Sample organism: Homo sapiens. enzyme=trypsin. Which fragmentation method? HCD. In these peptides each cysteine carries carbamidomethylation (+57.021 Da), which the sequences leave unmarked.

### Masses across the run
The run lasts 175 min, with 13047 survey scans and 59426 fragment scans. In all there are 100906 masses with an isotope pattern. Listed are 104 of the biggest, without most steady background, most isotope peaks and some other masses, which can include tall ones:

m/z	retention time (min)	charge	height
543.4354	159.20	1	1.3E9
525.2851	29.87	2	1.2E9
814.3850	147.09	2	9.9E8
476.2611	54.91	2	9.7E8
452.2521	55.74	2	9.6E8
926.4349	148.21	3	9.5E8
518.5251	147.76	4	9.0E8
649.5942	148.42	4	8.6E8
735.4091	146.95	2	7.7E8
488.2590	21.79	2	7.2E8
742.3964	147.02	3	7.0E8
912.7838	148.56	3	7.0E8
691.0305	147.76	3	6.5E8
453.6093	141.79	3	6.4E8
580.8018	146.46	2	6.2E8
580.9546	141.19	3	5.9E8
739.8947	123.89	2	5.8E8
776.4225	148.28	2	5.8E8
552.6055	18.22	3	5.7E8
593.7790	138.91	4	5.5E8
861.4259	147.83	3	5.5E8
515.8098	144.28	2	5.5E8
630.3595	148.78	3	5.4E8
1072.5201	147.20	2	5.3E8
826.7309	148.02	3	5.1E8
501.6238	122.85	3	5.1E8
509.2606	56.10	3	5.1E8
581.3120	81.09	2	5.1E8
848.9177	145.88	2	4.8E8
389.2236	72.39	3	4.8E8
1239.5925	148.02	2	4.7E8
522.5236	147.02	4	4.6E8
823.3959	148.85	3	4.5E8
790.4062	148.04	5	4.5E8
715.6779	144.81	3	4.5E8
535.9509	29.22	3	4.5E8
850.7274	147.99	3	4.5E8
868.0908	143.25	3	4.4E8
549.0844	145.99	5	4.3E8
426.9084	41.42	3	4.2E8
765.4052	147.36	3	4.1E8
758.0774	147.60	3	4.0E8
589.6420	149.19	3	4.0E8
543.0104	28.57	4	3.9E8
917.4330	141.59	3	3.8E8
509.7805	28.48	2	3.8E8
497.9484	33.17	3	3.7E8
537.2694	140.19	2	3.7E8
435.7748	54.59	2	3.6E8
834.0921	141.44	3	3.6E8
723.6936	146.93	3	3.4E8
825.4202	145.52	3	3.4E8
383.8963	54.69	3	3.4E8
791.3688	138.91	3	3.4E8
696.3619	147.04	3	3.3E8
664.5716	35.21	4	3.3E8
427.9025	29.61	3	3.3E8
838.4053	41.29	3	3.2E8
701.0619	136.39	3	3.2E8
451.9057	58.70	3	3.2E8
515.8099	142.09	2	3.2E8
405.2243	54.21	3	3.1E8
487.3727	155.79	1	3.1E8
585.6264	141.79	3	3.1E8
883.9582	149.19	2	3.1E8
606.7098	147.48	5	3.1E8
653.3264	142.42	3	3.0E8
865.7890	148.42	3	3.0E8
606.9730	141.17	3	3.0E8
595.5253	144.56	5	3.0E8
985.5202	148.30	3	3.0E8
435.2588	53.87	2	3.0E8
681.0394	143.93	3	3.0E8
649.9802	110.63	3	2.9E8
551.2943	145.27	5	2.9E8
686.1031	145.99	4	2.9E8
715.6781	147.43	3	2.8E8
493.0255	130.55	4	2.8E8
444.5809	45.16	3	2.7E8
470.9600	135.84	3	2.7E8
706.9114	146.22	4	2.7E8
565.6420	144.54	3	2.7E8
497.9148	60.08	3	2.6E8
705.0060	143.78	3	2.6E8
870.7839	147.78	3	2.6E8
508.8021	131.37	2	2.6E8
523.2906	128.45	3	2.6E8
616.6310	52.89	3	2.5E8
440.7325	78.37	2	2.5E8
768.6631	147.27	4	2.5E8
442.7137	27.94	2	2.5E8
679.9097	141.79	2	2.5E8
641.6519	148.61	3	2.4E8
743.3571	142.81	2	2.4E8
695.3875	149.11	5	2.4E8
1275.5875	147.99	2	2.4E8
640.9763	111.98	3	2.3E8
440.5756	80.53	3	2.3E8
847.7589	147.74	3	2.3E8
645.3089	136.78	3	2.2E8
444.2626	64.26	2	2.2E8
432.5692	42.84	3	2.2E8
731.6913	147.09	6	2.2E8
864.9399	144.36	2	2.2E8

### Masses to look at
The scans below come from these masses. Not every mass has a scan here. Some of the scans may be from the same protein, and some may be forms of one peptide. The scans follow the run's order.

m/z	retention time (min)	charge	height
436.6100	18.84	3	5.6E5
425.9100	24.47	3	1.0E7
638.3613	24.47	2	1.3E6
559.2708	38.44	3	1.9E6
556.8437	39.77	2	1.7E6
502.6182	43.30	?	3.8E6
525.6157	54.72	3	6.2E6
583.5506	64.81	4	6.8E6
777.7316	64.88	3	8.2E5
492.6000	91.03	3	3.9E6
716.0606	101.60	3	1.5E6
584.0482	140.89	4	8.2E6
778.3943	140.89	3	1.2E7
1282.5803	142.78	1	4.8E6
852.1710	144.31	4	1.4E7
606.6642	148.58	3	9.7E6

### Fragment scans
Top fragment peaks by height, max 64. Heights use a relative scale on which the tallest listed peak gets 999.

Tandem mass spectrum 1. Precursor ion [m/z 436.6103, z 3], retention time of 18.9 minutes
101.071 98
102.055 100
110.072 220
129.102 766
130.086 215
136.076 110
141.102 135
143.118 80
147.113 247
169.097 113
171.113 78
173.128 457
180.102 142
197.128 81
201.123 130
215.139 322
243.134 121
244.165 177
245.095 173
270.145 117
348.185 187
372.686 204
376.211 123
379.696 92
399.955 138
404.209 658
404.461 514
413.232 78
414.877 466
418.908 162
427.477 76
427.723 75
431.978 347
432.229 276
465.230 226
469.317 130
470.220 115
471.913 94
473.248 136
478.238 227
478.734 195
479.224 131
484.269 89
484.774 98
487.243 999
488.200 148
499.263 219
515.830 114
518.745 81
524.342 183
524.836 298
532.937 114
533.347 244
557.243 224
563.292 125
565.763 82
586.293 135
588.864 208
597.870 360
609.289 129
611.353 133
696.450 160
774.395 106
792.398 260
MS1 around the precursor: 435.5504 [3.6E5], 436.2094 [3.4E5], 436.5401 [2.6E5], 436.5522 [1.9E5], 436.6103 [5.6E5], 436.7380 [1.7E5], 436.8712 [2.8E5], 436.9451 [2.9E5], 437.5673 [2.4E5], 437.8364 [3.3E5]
Peptide matches:
1) LEQLKPRAKPK [firm, 99%]
Assigned peaks: imm(Q) 101.071, imm(E) 102.055, y1-H2O 129.102, y1-NH3 130.086, y1 147.113, a2 215.139, b2 243.134, y2 244.165, y8^2 469.317, y9-NH3^2 524.836, y9^2 533.347, y10-H2O^2 588.864, y10^2 597.870, y6 696.450

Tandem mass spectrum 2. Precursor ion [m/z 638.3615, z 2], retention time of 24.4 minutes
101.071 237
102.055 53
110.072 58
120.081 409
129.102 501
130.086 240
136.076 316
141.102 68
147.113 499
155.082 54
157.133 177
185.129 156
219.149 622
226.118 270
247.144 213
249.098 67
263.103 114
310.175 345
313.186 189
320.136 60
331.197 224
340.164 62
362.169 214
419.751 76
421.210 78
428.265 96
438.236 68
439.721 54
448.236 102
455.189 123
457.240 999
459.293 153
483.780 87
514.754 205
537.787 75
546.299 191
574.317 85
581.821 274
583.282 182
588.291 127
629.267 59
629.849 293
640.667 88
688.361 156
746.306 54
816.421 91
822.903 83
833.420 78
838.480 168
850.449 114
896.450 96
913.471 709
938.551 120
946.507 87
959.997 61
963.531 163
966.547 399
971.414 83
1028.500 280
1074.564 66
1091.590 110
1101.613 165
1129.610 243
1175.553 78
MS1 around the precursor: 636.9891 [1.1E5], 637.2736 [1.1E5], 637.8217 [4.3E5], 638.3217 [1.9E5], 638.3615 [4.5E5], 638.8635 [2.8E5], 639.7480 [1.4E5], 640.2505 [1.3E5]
Peptide matches:
1) LAQIRQQQYK [firm, 99%]
Assigned peaks: imm(Q) 101.071, y1-H2O 129.102, y1-NH3 130.086, imm(Y) 136.076, y1 147.113, a2 157.133, b2 185.129, y2 310.175, b3 313.186, b7^2 419.751, y3-NH3 421.210, y3 438.236, b8^2 483.780, y8-NH3^2 537.787, y8^2 546.299, y9^2 581.821, precursor-NH3^2 629.849, y6-NH3 833.420, b7 838.480, y6 850.449, a8 938.551, y7-NH3 946.507, y7 963.531, b8 966.547, y8-NH3 1074.564, y8 1091.590, a9 1101.613, b9 1129.610
Looks chimeric with: VFDPQNDKPSK/2 at m/z 637.82, with b2 247.144, y3 331.197, b3 362.169, y4 459.293, y5 574.317, y6 688.361, y7 816.421, y8 913.471, y9 1028.500

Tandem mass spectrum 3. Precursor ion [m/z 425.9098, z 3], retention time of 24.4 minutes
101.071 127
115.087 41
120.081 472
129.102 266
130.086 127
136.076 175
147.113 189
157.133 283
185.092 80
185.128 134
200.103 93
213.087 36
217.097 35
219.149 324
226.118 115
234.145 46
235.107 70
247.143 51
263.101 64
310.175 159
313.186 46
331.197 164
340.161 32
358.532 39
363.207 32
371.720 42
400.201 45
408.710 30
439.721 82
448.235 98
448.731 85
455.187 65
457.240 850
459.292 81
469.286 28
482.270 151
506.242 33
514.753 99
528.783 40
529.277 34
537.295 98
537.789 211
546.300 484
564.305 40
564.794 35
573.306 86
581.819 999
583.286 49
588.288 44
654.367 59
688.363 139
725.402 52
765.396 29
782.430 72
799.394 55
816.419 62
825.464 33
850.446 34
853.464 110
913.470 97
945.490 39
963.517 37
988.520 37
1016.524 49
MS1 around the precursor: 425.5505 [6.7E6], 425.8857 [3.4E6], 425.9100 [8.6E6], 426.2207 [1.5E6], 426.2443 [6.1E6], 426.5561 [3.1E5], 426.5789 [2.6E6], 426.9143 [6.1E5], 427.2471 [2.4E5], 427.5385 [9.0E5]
Same neutral mass as scan 2, at another charge and at about the same time. The peaks in common include that scan's b2, b3, y1, y2, y6, y8^2 and y9^2.
Peptide matches:
1) LAQIRQQQYK [firm, 99%]
Assigned peaks: imm(Q) 101.071, y1-H2O 129.102, y1-NH3 130.086, imm(Y) 136.076, y1 147.113, a2 157.133, b2 185.128, y2 310.175, b3 313.186, int. AQIR 469.286, y7^2 482.270, y8-NH3^2 537.789, y8^2 546.300, y9-NH3^2 573.306, y9^2 581.819, y6 850.446
Looks chimeric with: VFDPQNDKPSK/3 at m/z 425.55, with y2 234.145, b2 247.143, y3 331.197, y4 459.292, y6 688.363, y7 816.419, y8 913.470

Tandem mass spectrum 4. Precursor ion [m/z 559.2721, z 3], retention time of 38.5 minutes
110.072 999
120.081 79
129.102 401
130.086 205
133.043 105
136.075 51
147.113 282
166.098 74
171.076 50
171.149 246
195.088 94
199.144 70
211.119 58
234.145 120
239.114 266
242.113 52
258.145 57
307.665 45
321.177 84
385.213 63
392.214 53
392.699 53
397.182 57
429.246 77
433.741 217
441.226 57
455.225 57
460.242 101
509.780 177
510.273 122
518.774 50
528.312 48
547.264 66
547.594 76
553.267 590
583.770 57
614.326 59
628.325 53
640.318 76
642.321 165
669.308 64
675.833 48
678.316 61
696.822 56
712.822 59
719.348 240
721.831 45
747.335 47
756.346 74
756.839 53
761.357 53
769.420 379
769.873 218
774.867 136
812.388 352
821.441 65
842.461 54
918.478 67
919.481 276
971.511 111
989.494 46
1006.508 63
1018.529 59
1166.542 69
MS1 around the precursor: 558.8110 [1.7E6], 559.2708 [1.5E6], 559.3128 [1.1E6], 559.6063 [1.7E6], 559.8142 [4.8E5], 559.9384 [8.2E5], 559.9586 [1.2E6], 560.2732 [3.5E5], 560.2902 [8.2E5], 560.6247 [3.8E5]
Peptide matches:
1) HTSALCNACRIASSK [firm, 99%]
Assigned peaks: imm(H) 110.072, y1-H2O 129.102, y1-NH3 130.086, imm(C(cam)) 133.043, y1 147.113, a2 211.119, y2 234.145, b2 239.114, y3 321.177, y4 392.214, b4 397.182, b5 510.273, precursor-H2O^3 553.267, y10^2 583.770, y11^2 640.318, b12-H2O^2 669.308, y12^2 675.833, b12^2 678.316, b13-H2O^2 712.822, y13^2 719.348, b13^2 721.831, b14-H2O^2 756.346, b14-NH3^2 756.839, y14-NH3^2 761.357, y14^2 769.873, y9 1006.508, y10 1166.542

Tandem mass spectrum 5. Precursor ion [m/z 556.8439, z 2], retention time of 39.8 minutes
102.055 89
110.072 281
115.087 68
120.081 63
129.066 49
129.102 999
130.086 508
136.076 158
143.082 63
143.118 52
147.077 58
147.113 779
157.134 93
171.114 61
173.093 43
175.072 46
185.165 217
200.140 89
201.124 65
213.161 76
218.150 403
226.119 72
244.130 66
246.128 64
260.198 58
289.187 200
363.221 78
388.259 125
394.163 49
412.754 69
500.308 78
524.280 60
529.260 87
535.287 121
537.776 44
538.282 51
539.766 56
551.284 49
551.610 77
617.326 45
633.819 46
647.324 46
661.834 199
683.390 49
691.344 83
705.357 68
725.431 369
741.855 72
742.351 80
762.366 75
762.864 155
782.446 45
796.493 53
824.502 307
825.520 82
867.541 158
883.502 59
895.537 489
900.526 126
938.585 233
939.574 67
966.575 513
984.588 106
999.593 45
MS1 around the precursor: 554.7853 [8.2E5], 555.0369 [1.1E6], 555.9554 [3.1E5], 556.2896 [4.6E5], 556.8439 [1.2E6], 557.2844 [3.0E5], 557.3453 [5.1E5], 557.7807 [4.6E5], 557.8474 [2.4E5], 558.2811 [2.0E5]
Peptide matches:
1) IVNRLEVAAK [firm, 99%]
Assigned peaks: imm(E) 102.055, int. AA-CO 115.087, y1-H2O 129.102, y1-NH3 130.086, int. AA 143.082, int. VA-CO 143.118, y1 147.113, int. VA 171.114, a2 185.165, y2-H2O 200.140, y2-NH3 201.124, b2 213.161, y2 218.150, y3 289.187, b6^2 363.221, y4 388.259, b7^2 412.754, y9^2 500.308, b6 725.431, b7 824.502, a8 867.541, y8-NH3 883.502, b8 895.537, y8 900.526, a9 938.585, b9 966.575, y9 999.593

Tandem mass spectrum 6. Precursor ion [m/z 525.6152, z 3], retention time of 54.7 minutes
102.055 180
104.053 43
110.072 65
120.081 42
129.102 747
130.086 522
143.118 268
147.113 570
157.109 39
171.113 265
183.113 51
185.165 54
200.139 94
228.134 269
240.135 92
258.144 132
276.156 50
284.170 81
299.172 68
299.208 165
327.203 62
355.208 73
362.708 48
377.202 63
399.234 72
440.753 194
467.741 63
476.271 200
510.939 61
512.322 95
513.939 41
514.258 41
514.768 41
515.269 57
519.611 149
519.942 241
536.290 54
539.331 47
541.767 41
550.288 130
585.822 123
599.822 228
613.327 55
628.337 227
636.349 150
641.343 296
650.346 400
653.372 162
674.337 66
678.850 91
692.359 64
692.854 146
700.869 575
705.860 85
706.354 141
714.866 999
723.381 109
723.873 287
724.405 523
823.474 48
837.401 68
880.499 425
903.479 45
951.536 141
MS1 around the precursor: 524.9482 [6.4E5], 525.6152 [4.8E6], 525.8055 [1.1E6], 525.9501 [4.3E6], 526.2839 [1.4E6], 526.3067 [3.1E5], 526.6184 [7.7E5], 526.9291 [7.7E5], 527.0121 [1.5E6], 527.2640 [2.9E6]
Peptide matches:
1) RELIECARAVTEK [firm, 98%]
Assigned peaks: imm(E) 102.055, y1-H2O 129.102, y1-NH3 130.086, int. AV-CO 143.118, y1 147.113, int. AV 171.113, y2-H2O 258.144, y2 276.156, y3 377.202, b3 399.234, y8^2 467.741, y4 476.271, b4 512.322, b8^2 514.768, precursor-H2O^3 519.611, precursor-NH3^3 519.942, b9^2 550.288, b10^2 599.822, b11-H2O^2 641.343, b11^2 650.346, y12-H2O^2 700.869, b12-H2O^2 705.860, b12-NH3^2 706.354, b12^2 714.866

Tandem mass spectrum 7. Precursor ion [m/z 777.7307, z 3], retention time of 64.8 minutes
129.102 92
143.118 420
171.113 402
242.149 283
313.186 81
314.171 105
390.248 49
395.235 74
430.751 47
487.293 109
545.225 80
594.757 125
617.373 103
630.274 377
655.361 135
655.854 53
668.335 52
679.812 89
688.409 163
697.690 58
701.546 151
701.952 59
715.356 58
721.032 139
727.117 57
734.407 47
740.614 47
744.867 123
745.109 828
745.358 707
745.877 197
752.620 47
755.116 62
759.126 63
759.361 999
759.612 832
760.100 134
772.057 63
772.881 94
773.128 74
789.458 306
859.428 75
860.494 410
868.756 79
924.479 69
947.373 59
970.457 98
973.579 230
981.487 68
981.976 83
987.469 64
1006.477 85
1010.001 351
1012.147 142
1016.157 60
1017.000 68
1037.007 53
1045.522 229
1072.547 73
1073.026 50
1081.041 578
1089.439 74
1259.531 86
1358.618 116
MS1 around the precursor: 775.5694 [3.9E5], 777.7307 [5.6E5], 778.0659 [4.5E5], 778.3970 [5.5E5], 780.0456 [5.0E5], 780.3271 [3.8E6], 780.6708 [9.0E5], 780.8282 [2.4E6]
Peptide matches:
1) AVAAGNSCRQEDVIATANLSRK [firm, 99%]
Assigned peaks: y1-H2O 129.102, a2 143.118, b2 171.113, b3 242.149, b4 313.186, y3 390.248, y7^2 395.235, y8^2 430.751, y9^2 487.293, y5 617.373, b12^2 630.274, b13^2 679.812, y6 688.409, y20^3 721.032, precursor-NH3^3 772.057, y7 789.458, y8 860.494, y16^2 924.479, y9 973.579, y17^2 981.487, b20-NH3^2 1006.477, y18^2 1010.001, y19-NH3^2 1037.007, y19^2 1045.522, y20^2 1081.041, b12 1259.531, b13 1358.618

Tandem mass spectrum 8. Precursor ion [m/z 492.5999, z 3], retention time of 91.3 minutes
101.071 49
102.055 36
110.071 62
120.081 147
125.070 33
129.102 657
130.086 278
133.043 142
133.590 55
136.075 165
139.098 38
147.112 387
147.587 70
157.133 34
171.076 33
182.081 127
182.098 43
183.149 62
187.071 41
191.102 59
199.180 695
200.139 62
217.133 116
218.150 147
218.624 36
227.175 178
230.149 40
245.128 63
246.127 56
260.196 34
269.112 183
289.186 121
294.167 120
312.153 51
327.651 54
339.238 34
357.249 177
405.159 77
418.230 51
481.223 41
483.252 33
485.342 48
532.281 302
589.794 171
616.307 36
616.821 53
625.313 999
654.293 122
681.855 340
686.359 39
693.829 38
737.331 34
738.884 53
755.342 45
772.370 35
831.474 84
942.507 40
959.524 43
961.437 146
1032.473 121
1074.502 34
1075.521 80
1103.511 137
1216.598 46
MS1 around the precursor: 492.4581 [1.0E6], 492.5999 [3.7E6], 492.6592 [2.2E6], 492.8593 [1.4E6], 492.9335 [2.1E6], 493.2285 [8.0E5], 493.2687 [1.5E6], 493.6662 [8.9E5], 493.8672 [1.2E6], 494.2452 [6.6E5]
Peptide matches:
1) LLADSTARMVEAAK [firm, 99%]
Assigned peaks: imm(E) 102.055, y1-H2O 129.102, y1-NH3 130.086, y1 147.112, int. AD 187.071, a2 199.180, y2-H2O 200.139, y2 218.150, b2 227.175, y3 289.186, y4 418.230, y10^2 532.281, y11^2 589.794, y12-H2O^2 616.307, y12^2 625.313, y13^2 681.855

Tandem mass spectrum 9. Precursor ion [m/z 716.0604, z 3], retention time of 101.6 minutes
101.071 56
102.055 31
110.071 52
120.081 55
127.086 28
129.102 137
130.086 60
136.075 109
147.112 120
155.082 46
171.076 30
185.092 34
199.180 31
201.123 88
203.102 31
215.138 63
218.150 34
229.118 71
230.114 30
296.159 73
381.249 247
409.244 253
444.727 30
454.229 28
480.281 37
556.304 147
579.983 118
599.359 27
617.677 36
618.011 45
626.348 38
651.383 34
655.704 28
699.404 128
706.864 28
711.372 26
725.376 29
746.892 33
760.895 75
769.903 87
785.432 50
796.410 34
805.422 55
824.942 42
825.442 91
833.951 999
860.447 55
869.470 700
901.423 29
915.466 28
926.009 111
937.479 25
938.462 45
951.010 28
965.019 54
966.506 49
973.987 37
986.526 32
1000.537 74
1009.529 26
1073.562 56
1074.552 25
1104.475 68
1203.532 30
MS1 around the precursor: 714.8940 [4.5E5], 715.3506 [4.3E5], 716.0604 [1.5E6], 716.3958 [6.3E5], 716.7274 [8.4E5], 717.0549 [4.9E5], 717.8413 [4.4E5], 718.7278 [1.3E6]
Peptide matches:
1) (-17.03)-QALIAPGDAERQQRLAQVAK [good, 90%]
Assigned peaks: imm(Q) 101.071, imm(E) 102.055, y1-H2O 129.102, y1-NH3 130.086, y1 147.112, a2 155.082, y2-NH3 201.123, y2 218.150, b3 296.159, a4 381.249, b4 409.244, b5 480.281, y10^2 599.359, y17^3 617.677, y17^3 iso1 618.011, y12^2 699.404, y14^2 785.432, y15-H2O^2 824.942, y15-NH3^2 825.442, y15^2 833.951, y16^2 869.470, y17^2 926.009, b18^2 965.019, b19^2 1000.537

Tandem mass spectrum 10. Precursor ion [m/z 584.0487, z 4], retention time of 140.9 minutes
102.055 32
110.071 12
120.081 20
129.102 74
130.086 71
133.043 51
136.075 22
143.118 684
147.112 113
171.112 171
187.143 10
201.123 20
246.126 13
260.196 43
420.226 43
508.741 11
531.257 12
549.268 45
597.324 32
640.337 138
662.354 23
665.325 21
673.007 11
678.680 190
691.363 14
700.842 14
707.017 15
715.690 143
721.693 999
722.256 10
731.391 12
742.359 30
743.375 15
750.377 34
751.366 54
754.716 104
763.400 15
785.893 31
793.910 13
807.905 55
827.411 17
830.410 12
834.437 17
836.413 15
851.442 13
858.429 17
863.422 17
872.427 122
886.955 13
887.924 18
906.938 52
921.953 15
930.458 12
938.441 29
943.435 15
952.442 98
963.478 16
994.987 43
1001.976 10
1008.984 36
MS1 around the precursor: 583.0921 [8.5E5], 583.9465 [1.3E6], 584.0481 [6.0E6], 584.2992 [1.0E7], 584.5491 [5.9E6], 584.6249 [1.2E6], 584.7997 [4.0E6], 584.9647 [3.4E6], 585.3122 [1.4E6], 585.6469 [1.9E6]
Peptide matches:
1) AVEDEATRGTRALEATIECIK [firm, 99%]
Assigned peaks: imm(E) 102.055, y1-H2O 129.102, y1-NH3 130.086, imm(C(cam)) 133.043, a2 143.118, y1 147.112, b2 171.112, y2 260.196, y3 420.226, y4-H2O 531.257, y4 549.268, y16^3 597.324, y17^3 640.337, y5 662.354, y18^3 678.680, y19^3 721.693, y13^2 731.391, b14^2 750.377, y20^3 754.716, y6 763.400, b15^2 785.893, b16-H2O^2 827.411, y7 834.437, b16^2 836.413, y15-NH3^2 851.442, y8 963.478

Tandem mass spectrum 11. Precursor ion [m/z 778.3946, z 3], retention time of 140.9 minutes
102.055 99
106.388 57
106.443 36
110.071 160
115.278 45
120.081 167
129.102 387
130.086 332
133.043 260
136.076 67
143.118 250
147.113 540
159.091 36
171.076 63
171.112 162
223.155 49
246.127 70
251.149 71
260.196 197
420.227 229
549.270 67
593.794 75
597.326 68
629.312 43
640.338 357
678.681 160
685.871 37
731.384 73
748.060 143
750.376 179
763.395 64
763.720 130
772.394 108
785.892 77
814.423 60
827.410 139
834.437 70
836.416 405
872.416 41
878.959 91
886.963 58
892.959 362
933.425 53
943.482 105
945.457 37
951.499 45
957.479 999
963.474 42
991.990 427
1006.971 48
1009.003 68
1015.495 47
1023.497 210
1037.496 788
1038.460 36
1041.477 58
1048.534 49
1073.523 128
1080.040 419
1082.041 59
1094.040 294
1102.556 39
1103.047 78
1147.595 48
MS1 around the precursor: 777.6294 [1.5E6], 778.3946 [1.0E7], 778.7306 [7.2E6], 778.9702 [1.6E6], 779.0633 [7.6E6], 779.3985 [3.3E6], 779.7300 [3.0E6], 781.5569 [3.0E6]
Same neutral mass as scan 10, in a different charge state and at about the same time. The peaks in common include that scan's y2, y3, y4, y6, y7, y8, y13^2 and y18^3.
Peptide matches:
1) AVEDEATRGTRALEATIECIK [firm, 99%]
Assigned peaks: imm(E) 102.055, y1-H2O 129.102, y1-NH3 130.086, imm(C(cam)) 133.043, a2 143.118, y1 147.113, b2 171.112, y2 260.196, y3 420.227, y4 549.270, b11^2 593.794, b12^2 629.312, y18^3 678.681, y13^2 731.384, b14^2 750.376, y6 763.395, precursor-H2O^3 772.394, b15^2 785.892, b16-H2O^2 827.410, y7 834.437, b16^2 836.416, b8 872.416, y16-NH3^2 886.963, b17^2 892.959, b18^2 957.479, y8 963.474, y18-NH3^2 1009.003, b19^2 1037.496, y19-NH3^2 1073.523, y19^2 1082.041, b20^2 1094.040, y10 1147.595

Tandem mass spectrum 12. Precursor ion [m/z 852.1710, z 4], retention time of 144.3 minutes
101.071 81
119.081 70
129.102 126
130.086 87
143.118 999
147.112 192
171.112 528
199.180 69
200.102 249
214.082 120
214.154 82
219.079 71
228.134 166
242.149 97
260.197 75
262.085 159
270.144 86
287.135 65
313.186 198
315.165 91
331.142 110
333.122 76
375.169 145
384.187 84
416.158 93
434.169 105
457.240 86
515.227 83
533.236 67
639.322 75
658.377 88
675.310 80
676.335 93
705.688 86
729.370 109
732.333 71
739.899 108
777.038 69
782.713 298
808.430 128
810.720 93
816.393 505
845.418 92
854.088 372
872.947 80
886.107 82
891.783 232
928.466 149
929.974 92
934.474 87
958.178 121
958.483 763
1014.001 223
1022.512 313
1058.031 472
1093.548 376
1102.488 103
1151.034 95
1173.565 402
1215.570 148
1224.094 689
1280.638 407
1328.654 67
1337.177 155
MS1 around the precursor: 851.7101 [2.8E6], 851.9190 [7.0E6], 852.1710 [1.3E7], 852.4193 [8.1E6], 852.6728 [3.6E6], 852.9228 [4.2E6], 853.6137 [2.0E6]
Peptide matches:
1) AVGSSMAQLLTCAAQGNEHYTGVAARETAQALK as its M+1 isotope [firm, 99%]
Assigned peaks: imm(Q) 101.071, y1-H2O 129.102, y1-NH3 130.086, a2 143.118, y1 147.112, b2 171.112, int. AQ 200.102, int. QL-CO 214.154, int. SM 219.079, b3 228.134, int. QL 242.149, y2 260.197, int. TC 262.085, int. AQL 313.186, b4 315.165, int. MAQ 331.142, int. TCA 333.122, int. LTC 375.169, b5-H2O 384.187, b6-H2O 515.227, b6 533.236, y18^3 639.322, y20^3 705.688, y21^3 729.370, b8 732.333, y14^2 739.899, y22^3 782.713, y15^2 808.430, y23^3 816.393, b9 845.418, y24^3 854.088, y16^2 872.947, y25^3 891.783, y17^2 929.974, y26^3 934.474, y18^2 958.483, y19-NH3^2 1014.001, y19^2 1022.512, y20^2 1058.031, y21^2 1093.548, y22^2 1173.565, y23-NH3^2 1215.570, y23^2 1224.094, y24^2 1280.638, y25-NH3^2 1328.654, y25^2 1337.177

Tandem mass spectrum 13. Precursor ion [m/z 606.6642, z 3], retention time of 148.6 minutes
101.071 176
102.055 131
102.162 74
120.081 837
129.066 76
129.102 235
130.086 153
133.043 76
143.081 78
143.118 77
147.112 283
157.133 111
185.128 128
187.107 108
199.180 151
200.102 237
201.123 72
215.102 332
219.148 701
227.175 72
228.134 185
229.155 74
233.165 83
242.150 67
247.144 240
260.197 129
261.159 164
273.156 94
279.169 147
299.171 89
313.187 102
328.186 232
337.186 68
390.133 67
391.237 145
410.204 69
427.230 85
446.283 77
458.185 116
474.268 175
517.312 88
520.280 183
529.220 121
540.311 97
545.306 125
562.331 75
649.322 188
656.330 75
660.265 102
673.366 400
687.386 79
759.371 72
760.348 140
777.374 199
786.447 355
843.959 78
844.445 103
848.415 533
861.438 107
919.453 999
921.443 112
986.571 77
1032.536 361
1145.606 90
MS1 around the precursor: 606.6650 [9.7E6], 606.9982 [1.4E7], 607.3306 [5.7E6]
Peptide matches:
1) FVGGIAQIIAAQEEMLK [firm, 99%]
Assigned peaks: imm(Q) 101.071, imm(E) 102.055, imm(F) 120.081, y1-H2O 129.102, y1-NH3 130.086, int. AA 143.081, y1 147.112, int. IA-CO 157.133, int. IA 185.128, int. II-CO 199.180, int. AQ 200.102, a2 219.148, int. II 227.175, int. GGI 228.134, int. QI 242.150, b2 247.144, y2 260.197, int. GGIA 299.171, int. IAQ 313.187, int. EEM 390.133, y3 391.237, int. AQEE 458.185, b5 474.268, a6 517.312, y4 520.280, b6 545.306, y5 649.322, b7-NH3 656.330, b7 673.366, y6-H2O 759.371, y6-NH3 760.348, y6 777.374, b8 786.447, y7 848.415, y8 919.453, y9 1032.536

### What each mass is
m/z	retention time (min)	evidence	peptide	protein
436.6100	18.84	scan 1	LEQLKPRAKPK	TLN2 (or a close relative)
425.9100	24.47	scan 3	LAQIRQQQYK	TLN2 (or a close relative)
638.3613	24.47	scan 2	LAQIRQQQYK	TLN2 (or a close relative)
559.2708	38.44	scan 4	HTSALCNACRIASSK	TLN2
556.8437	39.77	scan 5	IVNRLEVAAK	TLN2
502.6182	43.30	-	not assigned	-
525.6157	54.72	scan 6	RELIECARAVTEK	TLN2
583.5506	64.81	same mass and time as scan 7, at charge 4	AVAAGNSCRQEDVIATANLSRK	TLN2
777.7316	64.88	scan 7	AVAAGNSCRQEDVIATANLSRK	TLN2
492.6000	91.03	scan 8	LLADSTARMVEAAK	TLN2
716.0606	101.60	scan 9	(-17.03)-QALIAPGDAERQQRLAQVAK	TLN2
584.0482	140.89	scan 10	AVEDEATRGTRALEATIECIK	TLN2
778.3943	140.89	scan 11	AVEDEATRGTRALEATIECIK	TLN2
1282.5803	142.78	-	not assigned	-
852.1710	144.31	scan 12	AVGSSMAQLLTCAAQGNEHYTGVAARETAQALK as its M+1 isotope	TLN2
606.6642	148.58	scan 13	FVGGIAQIIAAQEEMLK	TLN2

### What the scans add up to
- Scans 1, 2, 3, 4, 5, 6, 7, 8, 9, 10, 11, 12 and 13: 11 peptides of Talin-2 (TLN2, Q9Y4G6). These scans cover residues 865-878, 916-925, 1099-1131, 1173-1192, 1503-1517, 1949-1961, 2135-2155, 2190-2211, 2324-2334, 2494-2510 and 2522-2531 of its 2542 residues. 2 of the peptides could also come from a close relative.